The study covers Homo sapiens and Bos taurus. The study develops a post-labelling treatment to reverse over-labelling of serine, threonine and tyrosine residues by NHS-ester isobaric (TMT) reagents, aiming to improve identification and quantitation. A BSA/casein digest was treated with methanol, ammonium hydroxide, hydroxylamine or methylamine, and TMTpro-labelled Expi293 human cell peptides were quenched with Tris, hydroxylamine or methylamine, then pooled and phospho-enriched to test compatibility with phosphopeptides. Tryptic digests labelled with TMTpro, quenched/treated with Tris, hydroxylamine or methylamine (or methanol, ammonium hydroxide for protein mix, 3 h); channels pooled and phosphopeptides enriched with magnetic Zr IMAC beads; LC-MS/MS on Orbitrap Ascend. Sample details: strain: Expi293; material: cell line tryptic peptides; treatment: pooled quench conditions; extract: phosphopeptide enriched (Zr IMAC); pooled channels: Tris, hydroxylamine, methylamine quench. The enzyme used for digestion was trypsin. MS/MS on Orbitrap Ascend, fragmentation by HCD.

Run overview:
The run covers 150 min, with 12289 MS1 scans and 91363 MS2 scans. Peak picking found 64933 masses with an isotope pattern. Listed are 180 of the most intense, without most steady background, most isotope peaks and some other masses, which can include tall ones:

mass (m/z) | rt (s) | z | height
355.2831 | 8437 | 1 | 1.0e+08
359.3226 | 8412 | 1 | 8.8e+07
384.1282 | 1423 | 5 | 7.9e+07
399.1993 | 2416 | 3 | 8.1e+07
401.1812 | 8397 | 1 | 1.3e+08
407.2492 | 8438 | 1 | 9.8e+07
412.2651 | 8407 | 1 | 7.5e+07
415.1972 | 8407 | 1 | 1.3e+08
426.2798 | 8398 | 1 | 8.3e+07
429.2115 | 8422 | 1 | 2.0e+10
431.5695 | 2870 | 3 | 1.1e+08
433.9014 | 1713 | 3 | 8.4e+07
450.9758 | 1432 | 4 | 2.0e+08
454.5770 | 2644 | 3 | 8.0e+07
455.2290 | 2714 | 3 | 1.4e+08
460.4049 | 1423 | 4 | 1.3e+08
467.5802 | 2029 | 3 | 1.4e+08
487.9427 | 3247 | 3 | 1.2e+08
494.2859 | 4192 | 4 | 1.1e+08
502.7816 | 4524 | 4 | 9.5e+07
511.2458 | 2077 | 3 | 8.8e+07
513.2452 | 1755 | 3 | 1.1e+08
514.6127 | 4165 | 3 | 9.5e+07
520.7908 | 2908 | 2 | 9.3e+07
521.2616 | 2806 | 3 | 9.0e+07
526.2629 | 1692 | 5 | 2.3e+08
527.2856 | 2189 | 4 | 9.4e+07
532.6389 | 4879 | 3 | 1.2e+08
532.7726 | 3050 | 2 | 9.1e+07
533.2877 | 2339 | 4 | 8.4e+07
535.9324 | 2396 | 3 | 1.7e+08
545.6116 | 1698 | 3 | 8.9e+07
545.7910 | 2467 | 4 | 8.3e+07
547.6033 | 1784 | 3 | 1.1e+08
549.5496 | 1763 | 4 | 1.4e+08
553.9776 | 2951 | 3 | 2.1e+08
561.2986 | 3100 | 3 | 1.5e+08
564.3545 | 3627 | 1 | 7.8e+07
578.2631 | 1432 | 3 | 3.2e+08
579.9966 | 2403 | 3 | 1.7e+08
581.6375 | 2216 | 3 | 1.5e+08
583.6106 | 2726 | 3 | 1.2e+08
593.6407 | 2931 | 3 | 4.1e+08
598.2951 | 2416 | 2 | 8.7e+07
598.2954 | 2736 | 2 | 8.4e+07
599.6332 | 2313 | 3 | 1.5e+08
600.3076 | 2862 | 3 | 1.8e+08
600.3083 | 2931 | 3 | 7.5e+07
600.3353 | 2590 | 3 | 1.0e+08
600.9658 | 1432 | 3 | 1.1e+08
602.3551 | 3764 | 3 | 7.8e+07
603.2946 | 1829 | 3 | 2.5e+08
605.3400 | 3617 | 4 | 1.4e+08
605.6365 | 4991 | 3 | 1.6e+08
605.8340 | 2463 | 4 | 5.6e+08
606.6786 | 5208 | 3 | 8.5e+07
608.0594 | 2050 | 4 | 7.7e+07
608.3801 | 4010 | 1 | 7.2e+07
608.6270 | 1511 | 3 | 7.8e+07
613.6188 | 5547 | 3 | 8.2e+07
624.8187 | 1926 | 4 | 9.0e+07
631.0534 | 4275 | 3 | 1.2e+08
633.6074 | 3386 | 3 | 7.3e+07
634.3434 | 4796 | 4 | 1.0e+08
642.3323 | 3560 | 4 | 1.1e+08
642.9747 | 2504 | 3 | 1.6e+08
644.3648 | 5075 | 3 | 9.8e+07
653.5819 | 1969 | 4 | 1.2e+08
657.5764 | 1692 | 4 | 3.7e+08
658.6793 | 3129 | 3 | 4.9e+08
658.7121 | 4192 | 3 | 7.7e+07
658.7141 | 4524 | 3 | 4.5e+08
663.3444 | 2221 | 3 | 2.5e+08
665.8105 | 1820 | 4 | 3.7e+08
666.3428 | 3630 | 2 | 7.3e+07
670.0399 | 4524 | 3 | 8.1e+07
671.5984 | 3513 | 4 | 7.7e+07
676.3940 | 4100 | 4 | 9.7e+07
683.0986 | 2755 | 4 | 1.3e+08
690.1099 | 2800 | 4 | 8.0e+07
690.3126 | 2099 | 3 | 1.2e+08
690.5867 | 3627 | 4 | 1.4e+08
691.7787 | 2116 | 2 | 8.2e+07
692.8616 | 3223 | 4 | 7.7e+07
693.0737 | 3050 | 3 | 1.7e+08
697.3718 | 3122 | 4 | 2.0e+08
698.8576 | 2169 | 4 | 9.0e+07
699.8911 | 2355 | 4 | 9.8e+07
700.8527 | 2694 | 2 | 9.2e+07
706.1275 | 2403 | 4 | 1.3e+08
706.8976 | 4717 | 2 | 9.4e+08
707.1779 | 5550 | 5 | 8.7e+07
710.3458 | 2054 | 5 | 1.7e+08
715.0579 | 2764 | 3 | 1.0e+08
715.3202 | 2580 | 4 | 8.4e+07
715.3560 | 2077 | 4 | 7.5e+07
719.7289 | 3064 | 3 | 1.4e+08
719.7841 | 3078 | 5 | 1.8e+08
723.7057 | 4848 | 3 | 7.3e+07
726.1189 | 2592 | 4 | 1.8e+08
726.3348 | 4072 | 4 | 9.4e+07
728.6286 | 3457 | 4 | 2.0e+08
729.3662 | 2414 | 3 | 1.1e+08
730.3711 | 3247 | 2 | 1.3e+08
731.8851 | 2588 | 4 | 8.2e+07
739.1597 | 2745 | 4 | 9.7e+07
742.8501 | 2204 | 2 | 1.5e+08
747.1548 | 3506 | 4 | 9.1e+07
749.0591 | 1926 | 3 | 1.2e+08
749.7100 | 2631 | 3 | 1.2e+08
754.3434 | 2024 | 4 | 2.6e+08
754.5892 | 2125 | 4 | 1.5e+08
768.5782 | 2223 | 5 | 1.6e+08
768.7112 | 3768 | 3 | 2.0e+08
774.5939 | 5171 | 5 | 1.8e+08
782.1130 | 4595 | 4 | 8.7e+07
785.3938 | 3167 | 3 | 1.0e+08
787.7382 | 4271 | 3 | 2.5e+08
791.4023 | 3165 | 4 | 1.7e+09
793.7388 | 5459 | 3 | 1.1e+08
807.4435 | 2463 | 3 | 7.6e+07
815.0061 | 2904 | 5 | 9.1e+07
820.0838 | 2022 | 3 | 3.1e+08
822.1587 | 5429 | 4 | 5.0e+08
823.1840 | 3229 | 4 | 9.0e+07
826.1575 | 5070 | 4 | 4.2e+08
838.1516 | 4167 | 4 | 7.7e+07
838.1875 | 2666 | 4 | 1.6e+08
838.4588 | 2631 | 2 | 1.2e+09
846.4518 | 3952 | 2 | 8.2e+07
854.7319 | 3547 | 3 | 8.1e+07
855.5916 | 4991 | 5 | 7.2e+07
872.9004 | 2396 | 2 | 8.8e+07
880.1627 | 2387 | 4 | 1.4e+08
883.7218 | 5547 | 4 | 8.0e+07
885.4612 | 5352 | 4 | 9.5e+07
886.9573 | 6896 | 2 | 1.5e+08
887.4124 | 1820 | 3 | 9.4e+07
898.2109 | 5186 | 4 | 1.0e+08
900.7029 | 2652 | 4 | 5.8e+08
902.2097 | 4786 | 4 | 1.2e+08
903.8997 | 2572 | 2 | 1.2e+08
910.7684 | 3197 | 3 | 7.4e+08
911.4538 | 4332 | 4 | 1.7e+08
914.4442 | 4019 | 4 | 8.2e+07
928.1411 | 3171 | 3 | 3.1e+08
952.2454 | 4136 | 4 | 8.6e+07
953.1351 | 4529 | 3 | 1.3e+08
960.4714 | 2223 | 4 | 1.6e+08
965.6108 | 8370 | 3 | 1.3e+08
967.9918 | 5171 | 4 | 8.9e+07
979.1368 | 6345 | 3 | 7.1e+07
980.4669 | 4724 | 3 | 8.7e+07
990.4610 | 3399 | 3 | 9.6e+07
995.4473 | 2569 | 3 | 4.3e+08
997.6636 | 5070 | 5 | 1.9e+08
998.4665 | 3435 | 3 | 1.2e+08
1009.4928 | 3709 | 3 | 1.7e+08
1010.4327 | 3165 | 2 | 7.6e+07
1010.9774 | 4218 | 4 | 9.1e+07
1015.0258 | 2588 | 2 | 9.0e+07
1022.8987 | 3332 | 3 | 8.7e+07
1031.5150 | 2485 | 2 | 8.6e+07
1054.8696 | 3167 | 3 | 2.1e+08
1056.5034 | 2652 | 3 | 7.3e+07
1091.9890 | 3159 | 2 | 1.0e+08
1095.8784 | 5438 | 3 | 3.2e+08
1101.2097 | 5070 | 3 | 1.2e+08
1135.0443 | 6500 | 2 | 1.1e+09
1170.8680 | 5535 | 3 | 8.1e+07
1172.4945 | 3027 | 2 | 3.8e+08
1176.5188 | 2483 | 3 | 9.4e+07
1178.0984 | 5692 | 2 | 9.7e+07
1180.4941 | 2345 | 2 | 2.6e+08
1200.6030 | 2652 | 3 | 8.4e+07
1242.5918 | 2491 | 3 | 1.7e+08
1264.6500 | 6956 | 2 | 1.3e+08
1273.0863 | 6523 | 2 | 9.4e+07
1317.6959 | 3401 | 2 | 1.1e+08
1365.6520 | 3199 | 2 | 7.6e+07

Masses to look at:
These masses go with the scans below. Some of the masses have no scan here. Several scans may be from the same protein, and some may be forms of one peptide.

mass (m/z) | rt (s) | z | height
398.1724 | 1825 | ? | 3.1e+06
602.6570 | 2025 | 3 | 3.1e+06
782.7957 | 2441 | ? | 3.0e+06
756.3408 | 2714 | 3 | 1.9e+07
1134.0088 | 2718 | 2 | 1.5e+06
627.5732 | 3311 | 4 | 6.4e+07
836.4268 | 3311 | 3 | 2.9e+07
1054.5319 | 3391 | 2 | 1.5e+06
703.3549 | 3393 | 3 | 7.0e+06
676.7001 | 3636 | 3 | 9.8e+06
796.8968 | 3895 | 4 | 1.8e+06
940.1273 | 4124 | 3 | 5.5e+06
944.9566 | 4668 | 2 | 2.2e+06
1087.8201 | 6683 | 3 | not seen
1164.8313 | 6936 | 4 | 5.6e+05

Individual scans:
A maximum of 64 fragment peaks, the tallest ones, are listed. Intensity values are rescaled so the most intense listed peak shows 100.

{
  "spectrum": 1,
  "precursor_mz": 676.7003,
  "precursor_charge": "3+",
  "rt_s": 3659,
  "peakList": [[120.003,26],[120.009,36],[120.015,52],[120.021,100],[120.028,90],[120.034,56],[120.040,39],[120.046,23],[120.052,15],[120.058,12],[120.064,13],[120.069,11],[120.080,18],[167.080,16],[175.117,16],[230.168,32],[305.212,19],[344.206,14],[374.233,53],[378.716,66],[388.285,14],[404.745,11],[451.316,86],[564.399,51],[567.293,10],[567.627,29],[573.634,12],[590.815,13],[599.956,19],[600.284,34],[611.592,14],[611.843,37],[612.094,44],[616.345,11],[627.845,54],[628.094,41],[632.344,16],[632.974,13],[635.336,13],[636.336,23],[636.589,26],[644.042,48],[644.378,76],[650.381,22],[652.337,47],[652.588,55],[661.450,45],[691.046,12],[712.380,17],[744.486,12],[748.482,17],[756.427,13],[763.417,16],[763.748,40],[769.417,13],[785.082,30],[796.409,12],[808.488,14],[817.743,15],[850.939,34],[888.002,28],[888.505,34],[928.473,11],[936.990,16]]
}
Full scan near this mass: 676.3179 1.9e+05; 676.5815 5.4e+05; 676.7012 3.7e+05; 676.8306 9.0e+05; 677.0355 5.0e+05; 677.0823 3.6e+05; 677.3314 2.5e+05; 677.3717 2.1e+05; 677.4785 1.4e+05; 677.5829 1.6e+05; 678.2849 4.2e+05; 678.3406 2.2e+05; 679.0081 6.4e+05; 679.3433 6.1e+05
Candidate sequences: {"[+304.2071]-RPES[+79.9663]PSEISPIK[+304.2071]": "98%"}
From: Wings apart-like protein homolog (WAPL, Q7Z5K2)
Assigned peaks:
intact tag	305.212
b(3)++	344.206
b(4)-H3PO4++	378.716
y(1)+	451.316
y(2)+	564.399
b(9)-H3PO4++	635.336
parent-H3PO4+++	644.042
parent-H3PO4+++ M+1	644.378
y(3)+	661.450
y(4)+	748.482
b(4)-H3PO4+	756.427

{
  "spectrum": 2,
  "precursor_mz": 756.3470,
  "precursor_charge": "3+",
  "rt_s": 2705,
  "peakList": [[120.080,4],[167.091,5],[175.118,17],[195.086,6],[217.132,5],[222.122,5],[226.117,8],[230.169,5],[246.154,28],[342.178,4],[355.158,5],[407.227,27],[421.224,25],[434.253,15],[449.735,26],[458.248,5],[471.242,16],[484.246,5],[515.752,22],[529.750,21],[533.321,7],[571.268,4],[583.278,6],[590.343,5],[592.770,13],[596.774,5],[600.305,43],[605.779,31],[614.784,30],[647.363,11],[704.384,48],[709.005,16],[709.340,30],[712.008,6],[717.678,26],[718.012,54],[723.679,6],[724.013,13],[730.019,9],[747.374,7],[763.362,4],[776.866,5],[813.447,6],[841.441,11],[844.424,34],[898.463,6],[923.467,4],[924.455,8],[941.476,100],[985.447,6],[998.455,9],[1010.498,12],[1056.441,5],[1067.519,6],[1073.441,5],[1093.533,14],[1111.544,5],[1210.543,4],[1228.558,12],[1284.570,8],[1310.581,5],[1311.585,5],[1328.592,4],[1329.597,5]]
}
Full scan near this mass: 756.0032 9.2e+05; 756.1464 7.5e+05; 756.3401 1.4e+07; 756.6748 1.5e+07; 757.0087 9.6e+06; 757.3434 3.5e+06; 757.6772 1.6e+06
Candidate sequences: {"[+304.2071]-EVGGGHGC[+57.0215]TS[+79.9663]PPFPQEAR": "85%"}
From: Protein lin-28 homolog B (LIN28B, Q6ZN17)
Assigned peaks:
F immonium	120.080
internal-GH-CO	167.091
y(1)+	175.118
internal-GH	195.086
internal-PQ	226.117
y(2)+	246.154
internal-PPF	342.178
internal-PQE	355.158
b(6)++	421.224
b(1)+	434.253
b(7)++	449.735
y(8)++	471.242
b(8)++	529.750
b(2)+	533.321
b(9)-H2O++	571.268
y(5)-NH3+	583.278
b(3)+	590.343
y(5)+	600.305
b(10)-H3PO4++	614.784
b(4)+	647.363
b(5)+	704.384
parent-H3PO4+++	723.679
parent-H3PO4+++ M+1	724.013
y(6)+	747.374
a(6)+	813.447
b(6)+	841.441
y(7)+	844.424
b(7)+	898.463
y(8)-H2O+	923.467
y(8)-NH3+	924.455
y(8)+	941.476
y(9)-H3PO4+	1010.498
y(10)-H3PO4+	1111.544
b(10)-H3PO4+	1228.558
y(12)-H3PO4+	1328.592
y(12)-H3PO4+ M+1	1329.597

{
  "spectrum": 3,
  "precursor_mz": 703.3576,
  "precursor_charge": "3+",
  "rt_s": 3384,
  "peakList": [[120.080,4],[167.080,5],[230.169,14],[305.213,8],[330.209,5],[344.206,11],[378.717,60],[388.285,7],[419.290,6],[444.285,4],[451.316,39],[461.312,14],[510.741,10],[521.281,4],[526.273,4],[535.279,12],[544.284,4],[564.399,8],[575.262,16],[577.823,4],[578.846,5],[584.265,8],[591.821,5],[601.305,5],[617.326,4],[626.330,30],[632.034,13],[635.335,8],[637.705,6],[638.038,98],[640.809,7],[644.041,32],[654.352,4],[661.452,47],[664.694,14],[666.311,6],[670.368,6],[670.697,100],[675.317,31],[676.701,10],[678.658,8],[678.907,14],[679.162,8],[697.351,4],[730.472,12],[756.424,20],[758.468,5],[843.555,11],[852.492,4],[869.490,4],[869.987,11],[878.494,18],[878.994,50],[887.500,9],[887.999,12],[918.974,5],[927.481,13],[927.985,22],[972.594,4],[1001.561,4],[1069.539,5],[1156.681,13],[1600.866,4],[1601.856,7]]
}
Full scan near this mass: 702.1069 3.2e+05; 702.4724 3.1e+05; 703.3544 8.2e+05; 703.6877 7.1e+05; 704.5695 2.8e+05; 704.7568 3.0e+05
Compared with scan 1, this peptide measures about 79.97 Da heavier. Shared peaks include scan 1's b(3)++, y(1)+, y(2)+ and y(3)+.
Candidate sequences: {"[+304.2071]-RPES[+79.9663]PSEIS[+79.9663]PIK[+304.2071]": "99%"}
From: Wings apart-like protein homolog (WAPL, Q7Z5K2)
Assigned peaks:
intact tag	305.213
b(3)++	344.206
b(4)-H3PO4++	378.717
y(1)+	451.316
b(1)+	461.312
b(6)-H2O++	510.741
b(7)-H3PO4++	535.279
y(2)+	564.399
b(7)-H2O++	575.262
y(8)-H3PO4++	578.846
b(7)++	584.265
b(8)-H3PO4++	591.821
b(8)++	640.809
y(3)+	661.452
parent-H3PO4+++	670.697
b(9)-H3PO4++	675.317
parent-H2O+++	697.351
y(4)-H3PO4+	730.472
b(4)-H3PO4+	756.424
y(5)-H3PO4+	843.555
y(6)-H3PO4+	972.594
y(8)-H3PO4+	1156.681

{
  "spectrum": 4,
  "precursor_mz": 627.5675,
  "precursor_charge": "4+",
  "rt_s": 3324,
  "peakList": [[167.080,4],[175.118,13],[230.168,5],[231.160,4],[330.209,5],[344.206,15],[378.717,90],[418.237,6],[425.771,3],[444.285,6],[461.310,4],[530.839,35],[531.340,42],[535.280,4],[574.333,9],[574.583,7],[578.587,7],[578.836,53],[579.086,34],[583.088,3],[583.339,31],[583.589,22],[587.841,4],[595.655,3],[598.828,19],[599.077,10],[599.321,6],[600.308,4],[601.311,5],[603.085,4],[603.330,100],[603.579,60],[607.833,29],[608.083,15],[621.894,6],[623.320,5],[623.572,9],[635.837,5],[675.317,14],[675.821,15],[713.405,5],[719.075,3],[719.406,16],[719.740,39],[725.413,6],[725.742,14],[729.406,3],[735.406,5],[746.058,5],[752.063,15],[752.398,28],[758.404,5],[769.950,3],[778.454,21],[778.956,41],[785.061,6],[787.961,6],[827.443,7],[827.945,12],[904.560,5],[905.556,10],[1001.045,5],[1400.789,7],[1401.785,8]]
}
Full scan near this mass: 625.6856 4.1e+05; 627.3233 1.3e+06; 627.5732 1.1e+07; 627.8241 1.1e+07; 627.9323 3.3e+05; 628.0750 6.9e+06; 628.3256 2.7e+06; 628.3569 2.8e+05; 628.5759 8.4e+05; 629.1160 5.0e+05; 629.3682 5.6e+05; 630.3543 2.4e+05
Candidate sequences: {"[+304.2071]-RPES[+79.9663]PSEIS[+79.9663]PIK[+304.2071]GSVR": "90%"}
From: Wings apart-like protein homolog (WAPL, Q7Z5K2)
Assigned peaks:
y(1)+	175.118
b(1)++	231.160
b(3)++	344.206
b(4)-H3PO4++	378.717
y(4)+	418.237
y(5)++	425.771
b(1)+	461.310
y(7)++	530.839
y(7)++ M+1	531.340
b(7)-H3PO4++	535.280
parent-H3PO4++++	603.085
y(9)-H3PO4++	621.894
parent-NH3++++	623.320
parent-NH3++++ M+1	623.572
b(9)-H3PO4++	675.317
b(9)-H3PO4++ M+1	675.821
y(10)++	735.406
y(12)-H3PO4++	778.454
y(12)++	827.443
y(12)++ M+1	827.945

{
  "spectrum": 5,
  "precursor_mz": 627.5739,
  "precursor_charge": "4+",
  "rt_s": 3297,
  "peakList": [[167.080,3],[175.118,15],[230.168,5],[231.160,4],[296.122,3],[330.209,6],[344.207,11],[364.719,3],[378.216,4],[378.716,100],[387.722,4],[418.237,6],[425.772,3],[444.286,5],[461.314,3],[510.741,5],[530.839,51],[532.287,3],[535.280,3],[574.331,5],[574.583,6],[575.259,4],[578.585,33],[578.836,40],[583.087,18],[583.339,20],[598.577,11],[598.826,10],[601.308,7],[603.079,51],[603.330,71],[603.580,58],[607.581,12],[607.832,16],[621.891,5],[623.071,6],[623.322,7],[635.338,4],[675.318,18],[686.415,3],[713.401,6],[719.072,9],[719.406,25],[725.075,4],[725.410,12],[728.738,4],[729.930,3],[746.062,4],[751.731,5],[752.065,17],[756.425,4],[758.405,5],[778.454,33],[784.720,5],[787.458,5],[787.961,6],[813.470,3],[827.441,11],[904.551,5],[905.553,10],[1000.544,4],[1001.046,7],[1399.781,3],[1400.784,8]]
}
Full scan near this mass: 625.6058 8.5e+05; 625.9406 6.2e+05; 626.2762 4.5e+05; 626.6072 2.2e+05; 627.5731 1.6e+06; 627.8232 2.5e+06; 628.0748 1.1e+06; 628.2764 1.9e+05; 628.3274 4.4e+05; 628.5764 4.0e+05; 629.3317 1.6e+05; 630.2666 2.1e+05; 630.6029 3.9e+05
Same precursor as scan 4 and at about the same time. The peaks in common include that scan's b(1)+, b(1)++, b(3)++, y(1)+, y(4)+, y(5)++, y(7)++ and y(12)++.
Candidate sequences: {"[+304.2071]-RPES[+79.9663]PSEIS[+79.9663]PIK[+304.2071]GSVR": "95%"}
From: Wings apart-like protein homolog (WAPL, Q7Z5K2)
Assigned peaks:
y(1)+	175.118
b(1)++	231.160
b(3)++	344.207
b(4)-H3PO4++	378.716
y(4)+	418.237
y(5)++	425.772
b(1)+	461.314
b(6)-H2O++	510.741
y(7)++	530.839
b(7)-H3PO4++	535.280
b(7)-H2O++	575.259
parent-H3PO4++++	603.079
parent-H3PO4++++ M+1	603.330
parent-H3PO4++++ M+2	603.580
y(9)-H3PO4++	621.891
parent-H2O++++	623.071
parent-NH3++++	623.322
b(9)-H3PO4++	675.318
y(10)-H3PO4++	686.415
y(11)-H3PO4++	729.930
b(4)-H3PO4+	756.425
y(12)-H3PO4++	778.454
y(12)++	827.441

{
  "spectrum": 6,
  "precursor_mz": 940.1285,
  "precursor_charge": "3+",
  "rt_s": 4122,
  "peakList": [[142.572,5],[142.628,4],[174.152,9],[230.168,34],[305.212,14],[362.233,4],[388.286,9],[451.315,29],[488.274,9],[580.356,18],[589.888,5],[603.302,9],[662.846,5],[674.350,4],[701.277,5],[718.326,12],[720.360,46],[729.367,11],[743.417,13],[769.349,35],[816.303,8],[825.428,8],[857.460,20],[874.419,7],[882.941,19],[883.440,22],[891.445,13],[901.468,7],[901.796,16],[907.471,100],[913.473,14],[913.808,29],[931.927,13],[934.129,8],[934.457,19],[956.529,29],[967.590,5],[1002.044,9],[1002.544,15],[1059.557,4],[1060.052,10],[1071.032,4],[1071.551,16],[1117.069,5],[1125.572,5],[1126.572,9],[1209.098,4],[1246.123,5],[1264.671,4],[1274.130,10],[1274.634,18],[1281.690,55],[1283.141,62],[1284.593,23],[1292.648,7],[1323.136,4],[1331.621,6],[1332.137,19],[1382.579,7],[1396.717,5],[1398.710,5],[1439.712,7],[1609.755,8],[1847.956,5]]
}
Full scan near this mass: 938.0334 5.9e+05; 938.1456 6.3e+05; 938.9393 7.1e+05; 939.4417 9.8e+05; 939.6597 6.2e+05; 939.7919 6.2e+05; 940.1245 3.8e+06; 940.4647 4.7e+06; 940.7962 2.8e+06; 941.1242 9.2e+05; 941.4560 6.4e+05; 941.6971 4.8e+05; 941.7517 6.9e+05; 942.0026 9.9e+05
Candidate sequences: {"[+304.2071]-GGS[+79.9663]DDSSK[+304.2071]DPIDVNYEK[+304.2071]": "99%"}
From: Poly [ADP-ribose] polymerase 1 (PARP1, P09874)
Assigned peaks:
intact tag	305.212
b(1)+	362.233
y(1)+	451.315
b(3)-H3PO4+	488.274
y(2)+	580.356
b(4)-H3PO4+	603.302
b(8)-H3PO4++	662.846
b(4)+	701.277
b(5)-H3PO4+	718.326
b(9)-H3PO4++	720.360
y(3)+	743.417
b(9)++	769.349
b(5)+	816.303
b(11)-H3PO4++	825.428
y(4)+	857.460
b(11)++	874.419
b(12)-H3PO4++	882.941
b(12)-H3PO4++ M+1	883.440
parent-H3PO4+++	907.471
b(12)++	931.927
parent-H2O+++	934.129
parent-NH3+++	934.457
y(5)+	956.529
y(12)++	1002.044
y(12)++ M+1	1002.544
y(13)++	1059.557
y(13)++ M+1	1060.052
b(15)-H3PO4++	1071.032
y(6)+	1071.551
y(14)++	1117.069
y(8)-NH3+	1264.671
y(8)+	1281.690
y(9)+	1396.717
b(9)-H3PO4+	1439.712

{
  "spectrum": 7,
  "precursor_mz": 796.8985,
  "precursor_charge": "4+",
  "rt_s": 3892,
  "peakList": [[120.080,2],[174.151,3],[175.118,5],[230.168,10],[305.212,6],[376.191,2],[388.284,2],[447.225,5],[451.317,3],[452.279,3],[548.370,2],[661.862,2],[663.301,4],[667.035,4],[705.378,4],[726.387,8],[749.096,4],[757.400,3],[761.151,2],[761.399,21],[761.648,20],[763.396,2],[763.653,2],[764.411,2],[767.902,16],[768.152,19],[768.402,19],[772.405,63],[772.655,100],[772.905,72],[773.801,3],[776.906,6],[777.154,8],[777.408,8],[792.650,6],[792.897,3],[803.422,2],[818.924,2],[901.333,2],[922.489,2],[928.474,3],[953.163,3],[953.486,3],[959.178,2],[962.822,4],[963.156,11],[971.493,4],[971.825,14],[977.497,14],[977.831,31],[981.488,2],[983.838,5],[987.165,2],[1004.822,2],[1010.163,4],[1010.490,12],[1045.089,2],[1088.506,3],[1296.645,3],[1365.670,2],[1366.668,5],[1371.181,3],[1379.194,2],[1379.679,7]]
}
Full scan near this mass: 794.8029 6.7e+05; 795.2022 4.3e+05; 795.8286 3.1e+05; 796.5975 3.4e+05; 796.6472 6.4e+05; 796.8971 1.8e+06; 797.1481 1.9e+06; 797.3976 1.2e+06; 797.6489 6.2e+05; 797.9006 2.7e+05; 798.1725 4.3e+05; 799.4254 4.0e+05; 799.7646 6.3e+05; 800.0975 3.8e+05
Candidate sequences: {"[+304.2071]-FSTYTS[+79.9663]DK[+304.2071]DENK[+304.2071]LSEASGGR": "65%", "[+304.2071]-FSTYT[+79.9663]SDK[+304.2071]DENK[+304.2071]LSEASGGR": "20%", "[+304.2071]-FS[+79.9663]TYTSDK[+304.2071]DENK[+304.2071]LSEASGGR": "10%"}
From: Zinc finger CCCH domain-containing protein 15 (ZC3H15, Q8WU90)
Assigned peaks for the first candidate:
F immonium	120.080
y(1)+	175.118
intact tag	305.212
y(4)+	376.191
y(5)+	447.225
b(1)+	452.279
y(10)++	661.862
y(7)+	663.301
y(13)+++	667.035
y(14)+++	705.378
y(11)++	726.387
parent-H3PO4++++	772.405
parent-H3PO4++++ M+1	772.655
parent-H3PO4++++ M+2	772.905
parent-NH3++++	792.650
parent-NH3++++ M+1	792.897
b(4)+	803.422
b(7)-H3PO4+	1088.506
b(14)-NH3++	1296.645

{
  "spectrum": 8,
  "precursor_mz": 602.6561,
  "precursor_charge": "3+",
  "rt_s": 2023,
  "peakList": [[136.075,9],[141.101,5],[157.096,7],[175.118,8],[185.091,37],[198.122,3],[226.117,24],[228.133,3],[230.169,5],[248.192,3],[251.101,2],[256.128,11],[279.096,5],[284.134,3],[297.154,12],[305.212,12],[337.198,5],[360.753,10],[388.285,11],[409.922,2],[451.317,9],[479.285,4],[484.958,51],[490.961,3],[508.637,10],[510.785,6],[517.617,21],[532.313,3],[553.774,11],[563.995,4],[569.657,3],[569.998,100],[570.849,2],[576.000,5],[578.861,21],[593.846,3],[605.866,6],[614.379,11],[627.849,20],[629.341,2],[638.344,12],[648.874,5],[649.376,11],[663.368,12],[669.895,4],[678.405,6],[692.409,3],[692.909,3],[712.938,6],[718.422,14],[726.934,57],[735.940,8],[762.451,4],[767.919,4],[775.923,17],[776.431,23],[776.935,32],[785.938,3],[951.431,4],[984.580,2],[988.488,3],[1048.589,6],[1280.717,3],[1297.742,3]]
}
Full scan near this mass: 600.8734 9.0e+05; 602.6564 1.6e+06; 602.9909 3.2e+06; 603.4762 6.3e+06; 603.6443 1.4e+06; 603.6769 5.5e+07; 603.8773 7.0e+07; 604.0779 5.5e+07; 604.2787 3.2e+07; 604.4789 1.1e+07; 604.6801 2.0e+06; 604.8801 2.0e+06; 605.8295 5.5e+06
Candidate sequences: {"[+42.0106]-AAAPQAPGRGS[+79.9663]LRK[+304.2071]": "99%"}
From: Ribonuclease P protein subunit p38 (RPP38, P78345)
Assigned peaks:
a(2)+	157.096
b(2)+	185.091
internal-PQ-CO	198.122
internal-PQ	226.117
a(3)+	228.133
b(3)+	256.128
internal-APQ	297.154
intact tag	305.212
y(3)++	360.753
y(1)+	451.317
y(11)+++	517.617
parent-H3PO4+++	569.998
y(8)-H3PO4++	578.861
y(9)-H3PO4++	614.379
y(8)++	627.849
b(13)-H3PO4++	629.341
y(9)++	663.368
y(10)-H3PO4++	678.405
y(11)-H3PO4++	726.934
y(12)-H3PO4++	762.451
y(11)++	775.923
y(11)++ M+1	776.431
y(11)++ M+2	776.935
b(11)-H3PO4+	988.488

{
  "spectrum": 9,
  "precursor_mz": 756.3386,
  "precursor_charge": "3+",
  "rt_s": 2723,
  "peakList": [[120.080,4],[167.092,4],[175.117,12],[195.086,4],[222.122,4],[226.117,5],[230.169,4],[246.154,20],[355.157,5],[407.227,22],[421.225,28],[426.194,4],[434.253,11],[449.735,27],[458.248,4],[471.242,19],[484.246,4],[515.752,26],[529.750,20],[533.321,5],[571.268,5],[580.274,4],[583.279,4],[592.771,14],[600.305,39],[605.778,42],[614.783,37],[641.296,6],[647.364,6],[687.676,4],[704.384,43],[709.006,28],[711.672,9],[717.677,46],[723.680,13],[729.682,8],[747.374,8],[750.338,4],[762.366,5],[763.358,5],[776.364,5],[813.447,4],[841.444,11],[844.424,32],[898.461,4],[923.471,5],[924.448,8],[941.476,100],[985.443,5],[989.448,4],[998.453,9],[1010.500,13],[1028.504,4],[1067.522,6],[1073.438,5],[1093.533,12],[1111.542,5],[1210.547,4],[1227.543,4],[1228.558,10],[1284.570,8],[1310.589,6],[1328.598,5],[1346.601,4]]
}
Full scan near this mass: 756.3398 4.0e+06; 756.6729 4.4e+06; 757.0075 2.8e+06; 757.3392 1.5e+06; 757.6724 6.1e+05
The same precursor as scan 2 and at about the same time. Recurring here: scan 2's b(8)++, y(1)+, y(2)+, y(5)+, y(6)+, y(7)+, y(8)+ and y(8)++.
Candidate sequences: {"[+304.2071]-EVGGGHGC[+57.0215]TS[+79.9663]PPFPQEAR": "90%", "[+304.2071]-EVGGGHGC[+57.0215]T[+79.9663]SPPFPQEAR": "10%"}
From: Protein lin-28 homolog B (LIN28B, Q6ZN17)
Assigned peaks for the first candidate:
F immonium	120.080
internal-GH-CO	167.092
y(1)+	175.117
internal-GH	195.086
internal-PQ	226.117
y(2)+	246.154
internal-PQE	355.157
b(6)++	421.225
internal-PQEA	426.194
b(1)+	434.253
b(7)++	449.735
y(8)++	471.242
b(8)++	529.750
b(2)+	533.321
b(9)-H2O++	571.268
b(9)++	580.274
y(5)-NH3+	583.279
y(5)+	600.305
b(10)-H3PO4++	614.783
b(4)+	647.364
b(5)+	704.384
parent-H3PO4+++	723.680
y(6)+	747.374
parent-H2O+++	750.338
a(6)+	813.447
b(6)+	841.444
y(7)+	844.424
b(7)+	898.461
y(8)-H2O+	923.471
y(8)-NH3+	924.448
y(8)+	941.476
y(9)-H3PO4+	1010.500
y(10)-H3PO4+	1111.542
b(10)-H3PO4+	1228.558
y(12)-H3PO4+	1328.598

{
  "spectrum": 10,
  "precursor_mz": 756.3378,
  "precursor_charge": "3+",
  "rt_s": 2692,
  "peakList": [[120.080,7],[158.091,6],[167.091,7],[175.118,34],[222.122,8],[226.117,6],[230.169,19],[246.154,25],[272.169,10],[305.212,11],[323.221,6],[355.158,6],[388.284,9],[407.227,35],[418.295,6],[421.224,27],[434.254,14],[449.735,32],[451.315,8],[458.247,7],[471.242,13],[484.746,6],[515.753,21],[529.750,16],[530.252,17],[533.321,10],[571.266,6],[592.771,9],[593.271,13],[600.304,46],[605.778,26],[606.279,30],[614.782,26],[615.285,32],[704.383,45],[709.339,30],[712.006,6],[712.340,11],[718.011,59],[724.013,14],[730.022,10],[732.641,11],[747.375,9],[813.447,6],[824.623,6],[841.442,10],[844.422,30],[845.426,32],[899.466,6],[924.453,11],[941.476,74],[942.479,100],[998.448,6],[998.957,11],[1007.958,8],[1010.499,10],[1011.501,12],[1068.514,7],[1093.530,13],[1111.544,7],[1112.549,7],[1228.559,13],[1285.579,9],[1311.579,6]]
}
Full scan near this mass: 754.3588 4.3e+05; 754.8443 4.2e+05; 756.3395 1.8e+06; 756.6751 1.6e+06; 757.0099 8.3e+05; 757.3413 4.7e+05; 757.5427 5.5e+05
The same precursor as scan 9. Shared peaks include scan 9's b(8)++, y(1)+, y(2)+, y(5)+, y(6)+, y(7)+, y(8)+ and y(8)++.
Candidate sequences: {"[+304.2071]-EVGGGHGC[+57.0215]TS[+79.9663]PPFPQEAR": "85%", "[+304.2071]-EVGGGHGC[+57.0215]T[+79.9663]SPPFPQEAR": "10%"}
From: Protein lin-28 homolog B (LIN28B, Q6ZN17)
Assigned peaks for the first candidate:
F immonium	120.080
y(1)-NH3+	158.091
y(1)+	175.118
internal-PQ	226.117
y(2)+	246.154
intact tag	305.212
internal-PQE	355.158
b(6)++	421.224
b(1)+	434.254
b(7)++	449.735
y(8)++	471.242
b(8)++	529.750
b(8)++ M+1	530.252
b(2)+	533.321
b(9)-H2O++	571.266
y(5)+	600.304
b(10)-H3PO4++	614.782
b(10)-H3PO4++ M+1	615.285
b(5)+	704.383
y(6)+	747.375
a(6)+	813.447
b(6)+	841.442
y(7)+	844.422
y(7)+ M+1	845.426
y(8)-NH3+	924.453
y(8)+	941.476
y(9)-H3PO4+	1010.499
y(9)-H3PO4+ M+1	1011.501
y(10)-H3PO4+	1111.544
y(10)-H3PO4+ M+1	1112.549
b(10)-H3PO4+	1228.559

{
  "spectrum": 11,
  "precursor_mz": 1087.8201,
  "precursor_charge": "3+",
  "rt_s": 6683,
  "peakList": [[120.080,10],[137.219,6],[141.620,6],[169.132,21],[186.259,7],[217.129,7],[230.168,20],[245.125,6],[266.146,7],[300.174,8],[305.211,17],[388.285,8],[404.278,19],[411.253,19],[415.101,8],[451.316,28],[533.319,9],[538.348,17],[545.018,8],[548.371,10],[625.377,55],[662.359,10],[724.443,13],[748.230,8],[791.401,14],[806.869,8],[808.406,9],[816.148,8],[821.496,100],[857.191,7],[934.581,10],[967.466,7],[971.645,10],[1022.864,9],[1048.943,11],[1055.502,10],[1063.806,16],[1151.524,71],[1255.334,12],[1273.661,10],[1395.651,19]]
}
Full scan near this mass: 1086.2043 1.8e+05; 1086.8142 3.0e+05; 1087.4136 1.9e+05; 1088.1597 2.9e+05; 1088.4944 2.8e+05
Candidate sequences: {"[+304.2071]-VEEESTGDPFGFDSDDES[+79.9663]LPVSSK[+304.2071]": "50%", "[+304.2071]-VEEESTGDPFGFDS[+79.9663]DDESLPVSSK[+304.2071]": "50%"}
From: Wings apart-like protein homolog (WAPL, Q7Z5K2)
Assigned peaks for the first candidate:
F immonium	120.080
internal-PF-CO	217.129
internal-PF	245.125
intact tag	305.211
b(1)+	404.278
y(5)++	411.253
y(1)+	451.316
b(2)+	533.319
y(2)+	538.348
y(3)+	625.377
b(3)+	662.359
y(4)+	724.443
b(4)+	791.401
y(5)+	821.496
y(6)+	934.581
b(8)+	1151.524
b(10)+	1395.651

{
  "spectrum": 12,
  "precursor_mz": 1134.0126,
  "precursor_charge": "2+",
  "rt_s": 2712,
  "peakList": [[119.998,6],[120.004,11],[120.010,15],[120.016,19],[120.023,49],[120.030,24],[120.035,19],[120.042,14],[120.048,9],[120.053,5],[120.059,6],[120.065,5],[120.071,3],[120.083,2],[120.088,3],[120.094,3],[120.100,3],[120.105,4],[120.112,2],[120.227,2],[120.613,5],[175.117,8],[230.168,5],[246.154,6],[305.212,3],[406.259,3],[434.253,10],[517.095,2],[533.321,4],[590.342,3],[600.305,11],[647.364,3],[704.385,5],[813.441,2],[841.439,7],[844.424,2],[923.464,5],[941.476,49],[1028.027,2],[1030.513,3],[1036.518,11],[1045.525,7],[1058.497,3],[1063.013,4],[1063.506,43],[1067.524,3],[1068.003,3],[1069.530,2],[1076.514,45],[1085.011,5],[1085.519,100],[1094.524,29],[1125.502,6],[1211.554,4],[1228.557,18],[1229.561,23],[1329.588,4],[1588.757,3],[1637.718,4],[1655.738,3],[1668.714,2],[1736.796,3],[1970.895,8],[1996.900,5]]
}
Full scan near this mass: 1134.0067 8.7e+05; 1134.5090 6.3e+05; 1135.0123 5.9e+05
Same neutral mass as scan 2, at another charge and at about the same time. The peaks in common include that scan's b(4)+, b(5)+, b(6)+, y(1)+, y(2)+, y(5)+, y(7)+ and y(8)+.
Candidate sequences: {"[+304.2071]-EVGGGHGC[+57.0215]TS[+79.9663]PPFPQEAR": "98%"}
From: Protein lin-28 homolog B (LIN28B, Q6ZN17)
Assigned peaks:
y(1)+	175.117
y(2)+	246.154
intact tag	305.212
a(1)+	406.259
b(1)+	434.253
b(2)+	533.321
b(3)+	590.342
y(5)+	600.305
b(4)+	647.364
b(5)+	704.385
b(6)+	841.439
y(7)+	844.424
y(8)-H2O+	923.464
y(8)+	941.476
b(8)+	1058.497
parent-H3PO4++	1085.011
parent-NH3++	1125.502
b(10)-H3PO4+	1228.557
b(10)-H3PO4+ M+1	1229.561

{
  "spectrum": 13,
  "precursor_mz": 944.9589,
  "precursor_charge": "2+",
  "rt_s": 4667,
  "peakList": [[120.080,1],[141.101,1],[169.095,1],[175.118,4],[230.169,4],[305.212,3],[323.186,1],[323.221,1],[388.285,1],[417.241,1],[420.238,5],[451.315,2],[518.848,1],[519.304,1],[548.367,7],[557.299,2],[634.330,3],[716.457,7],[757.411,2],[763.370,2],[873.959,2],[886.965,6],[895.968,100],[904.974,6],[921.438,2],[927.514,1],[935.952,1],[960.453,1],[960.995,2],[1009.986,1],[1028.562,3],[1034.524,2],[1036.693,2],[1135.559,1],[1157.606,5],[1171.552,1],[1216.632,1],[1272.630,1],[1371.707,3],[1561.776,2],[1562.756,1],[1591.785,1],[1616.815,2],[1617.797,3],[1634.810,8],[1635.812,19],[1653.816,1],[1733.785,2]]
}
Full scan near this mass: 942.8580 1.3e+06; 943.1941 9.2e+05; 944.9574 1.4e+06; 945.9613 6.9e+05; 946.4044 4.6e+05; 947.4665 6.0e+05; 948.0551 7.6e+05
Candidate sequences: {"[+304.2071]-DVDETGITVAS[+79.9663]LER": "95%"}
From: Zinc finger CCCH domain-containing protein 15 (ZC3H15, Q8WU90)
Assigned peaks:
y(1)+	175.118
intact tag	305.212
y(3)+	417.241
b(1)+	420.238
b(2)+	519.304
y(5)-H3PO4+	557.299
b(3)+	634.330
y(7)-H3PO4+	757.411
b(4)+	763.370
parent-H3PO4++	895.968
b(6)+	921.438
y(9)-H3PO4+	927.514
parent-H2O++	935.952
y(10)-H3PO4+	1028.562
b(7)+	1034.524
b(8)+	1135.559
y(11)-H3PO4+	1157.606
b(9)-H2O+	1216.632
y(12)-H3PO4+	1272.630
y(13)-H3PO4+	1371.707
b(13)-H3PO4+	1616.815

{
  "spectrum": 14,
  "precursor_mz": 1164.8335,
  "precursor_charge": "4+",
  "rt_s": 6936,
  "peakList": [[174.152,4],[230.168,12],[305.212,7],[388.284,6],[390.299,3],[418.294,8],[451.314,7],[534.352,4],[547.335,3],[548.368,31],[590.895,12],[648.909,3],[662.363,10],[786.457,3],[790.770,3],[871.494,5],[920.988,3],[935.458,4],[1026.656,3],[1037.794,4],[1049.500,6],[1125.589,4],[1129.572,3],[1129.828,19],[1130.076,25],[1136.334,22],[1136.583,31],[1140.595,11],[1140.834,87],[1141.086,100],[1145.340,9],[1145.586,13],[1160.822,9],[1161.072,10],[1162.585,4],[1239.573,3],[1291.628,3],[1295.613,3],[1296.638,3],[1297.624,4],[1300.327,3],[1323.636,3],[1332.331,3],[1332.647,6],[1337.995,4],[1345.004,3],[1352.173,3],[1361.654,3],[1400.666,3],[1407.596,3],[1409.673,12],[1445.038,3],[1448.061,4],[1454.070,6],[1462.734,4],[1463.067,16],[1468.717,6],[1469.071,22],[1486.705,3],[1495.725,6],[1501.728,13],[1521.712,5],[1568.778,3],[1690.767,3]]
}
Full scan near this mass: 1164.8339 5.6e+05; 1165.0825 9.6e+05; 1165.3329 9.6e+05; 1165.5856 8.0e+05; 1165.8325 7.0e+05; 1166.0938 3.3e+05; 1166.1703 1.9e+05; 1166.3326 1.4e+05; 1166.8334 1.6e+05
Candidate sequences: {"[+304.2071]-IEDSGENLETEPLESQDRELLDTS[+79.9663]FEDLSK[+304.2071]PK[+304.2071]": "65%", "[+304.2071]-IEDSGENLETEPLESQDRELLDT[+79.9663]SFEDLSK[+304.2071]PK[+304.2071]": "20%", "[+304.2071]-IEDSGENLETEPLES[+79.9663]QDRELLDTSFEDLSK[+304.2071]PK[+304.2071]": "5%"}
From: Ribonuclease P protein subunit p38 (RPP38, P78345)
Assigned peaks for the first candidate:
intact tag	305.212
a(1)+	390.299
b(1)+	418.294
y(1)+	451.314
y(4)++	534.352
b(2)+	547.335
y(2)+	548.368
y(5)++	590.895
b(3)+	662.363
y(8)++	786.457
y(10)-H3PO4++	871.494
b(6)+	935.458
b(7)+	1049.500
b(8)+	1162.585
b(9)+	1291.628
y(29)+++	1332.331
b(22)-NH3++	1400.666
b(11)+	1521.712

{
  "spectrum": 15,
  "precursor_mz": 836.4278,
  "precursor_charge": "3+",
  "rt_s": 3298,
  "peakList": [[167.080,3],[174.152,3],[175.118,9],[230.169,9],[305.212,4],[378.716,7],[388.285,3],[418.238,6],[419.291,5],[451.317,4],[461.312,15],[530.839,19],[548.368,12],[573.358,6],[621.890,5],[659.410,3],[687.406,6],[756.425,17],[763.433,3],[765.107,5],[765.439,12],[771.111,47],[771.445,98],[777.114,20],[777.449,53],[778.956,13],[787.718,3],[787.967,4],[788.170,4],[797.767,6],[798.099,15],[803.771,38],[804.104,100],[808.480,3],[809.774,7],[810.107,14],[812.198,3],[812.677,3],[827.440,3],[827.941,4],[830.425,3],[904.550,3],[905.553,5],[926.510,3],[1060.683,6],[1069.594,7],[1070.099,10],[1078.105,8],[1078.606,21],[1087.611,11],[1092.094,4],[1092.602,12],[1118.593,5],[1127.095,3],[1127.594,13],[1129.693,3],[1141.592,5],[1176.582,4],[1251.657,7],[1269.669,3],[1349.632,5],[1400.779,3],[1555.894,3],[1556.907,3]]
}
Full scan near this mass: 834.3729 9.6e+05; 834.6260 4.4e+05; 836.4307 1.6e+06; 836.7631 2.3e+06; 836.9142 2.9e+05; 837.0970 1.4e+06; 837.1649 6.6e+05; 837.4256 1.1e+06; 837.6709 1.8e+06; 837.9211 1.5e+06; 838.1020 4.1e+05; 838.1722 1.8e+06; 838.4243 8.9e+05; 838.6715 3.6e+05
The same neutral mass as scan 5, in a different charge state and at about the same time. Shared peaks include scan 5's b(1)+, y(1)+, y(4)+, y(7)++ and y(12)++.
Candidate sequences: {"[+304.2071]-RPES[+79.9663]PSEIS[+79.9663]PIK[+304.2071]GSVR": "98%"}
From: Wings apart-like protein homolog (WAPL, Q7Z5K2)
Assigned peaks:
y(1)+	175.118
intact tag	305.212
b(4)-H3PO4++	378.716
y(4)+	418.238
b(1)+	461.312
y(7)++	530.839
y(9)-H3PO4++	621.890
a(3)+	659.410
b(3)+	687.406
b(4)-H3PO4+	756.425
parent-H3PO4+++	803.771
parent-H3PO4+++ M+1	804.104
y(12)++	827.440
y(12)++ M+1	827.941
parent-H2O+++	830.425
y(8)-H3PO4+	1129.693
b(9)-H3PO4+	1349.632
y(12)-H3PO4+	1555.894
y(12)-H3PO4+ M+1	1556.907

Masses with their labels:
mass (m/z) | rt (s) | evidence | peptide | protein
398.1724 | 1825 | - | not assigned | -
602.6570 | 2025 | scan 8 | [+42.0106]-AAAPQAPGRGS[+79.9663]LRK[+304.2071] | RPP38
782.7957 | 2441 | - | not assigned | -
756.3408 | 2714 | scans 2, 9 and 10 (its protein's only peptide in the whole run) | [+304.2071]-EVGGGHGC[+57.0215]TS[+79.9663]PPFPQEAR (site uncertain) | LIN28B (rests on one peptide)
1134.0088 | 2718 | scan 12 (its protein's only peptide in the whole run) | [+304.2071]-EVGGGHGC[+57.0215]TS[+79.9663]PPFPQEAR | LIN28B (rests on one peptide)
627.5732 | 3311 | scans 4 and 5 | [+304.2071]-RPES[+79.9663]PSEIS[+79.9663]PIK[+304.2071]GSVR | WAPL
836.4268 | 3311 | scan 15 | [+304.2071]-RPES[+79.9663]PSEIS[+79.9663]PIK[+304.2071]GSVR | WAPL
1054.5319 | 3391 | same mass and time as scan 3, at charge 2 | [+304.2071]-RPES[+79.9663]PSEIS[+79.9663]PIK[+304.2071] | WAPL
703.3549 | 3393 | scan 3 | [+304.2071]-RPES[+79.9663]PSEIS[+79.9663]PIK[+304.2071] | WAPL
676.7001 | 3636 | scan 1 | [+304.2071]-RPES[+79.9663]PSEISPIK[+304.2071] | WAPL
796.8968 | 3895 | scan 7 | [+304.2071]-FSTYTS[+79.9663]DK[+304.2071]DENK[+304.2071]LSEASGGR (site uncertain) | ZC3H15
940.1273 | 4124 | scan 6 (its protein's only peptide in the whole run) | [+304.2071]-GGS[+79.9663]DDSSK[+304.2071]DPIDVNYEK[+304.2071] | PARP1 (rests on one peptide)
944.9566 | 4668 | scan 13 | [+304.2071]-DVDETGITVAS[+79.9663]LER | ZC3H15
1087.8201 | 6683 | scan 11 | [+304.2071]-VEEESTGDPFGFDSDDES[+79.9663]LPVSSK[+304.2071] (site uncertain) | WAPL
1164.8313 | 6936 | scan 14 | [+304.2071]-IEDSGENLETEPLESQDRELLDTS[+79.9663]FEDLSK[+304.2071]PK[+304.2071] (site uncertain) | RPP38

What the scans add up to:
- Scans 1, 3, 4, 5, 11 and 15: 3 peptides of Wings apart-like protein homolog (WAPL, Q7Z5K2). These scans cover residues 64-87 and 218-233 of its 1190 residues.
- Scans 7 and 13: 2 peptides of Zinc finger CCCH domain-containing protein 15 (ZC3H15, Q8WU90). These scans cover residues 341-374 of its 426 residues.
- Scans 8 and 14: 2 peptides of Ribonuclease P protein subunit p38 (RPP38, P78345). These scans cover residues 2-15 and 212-243 of its 283 residues.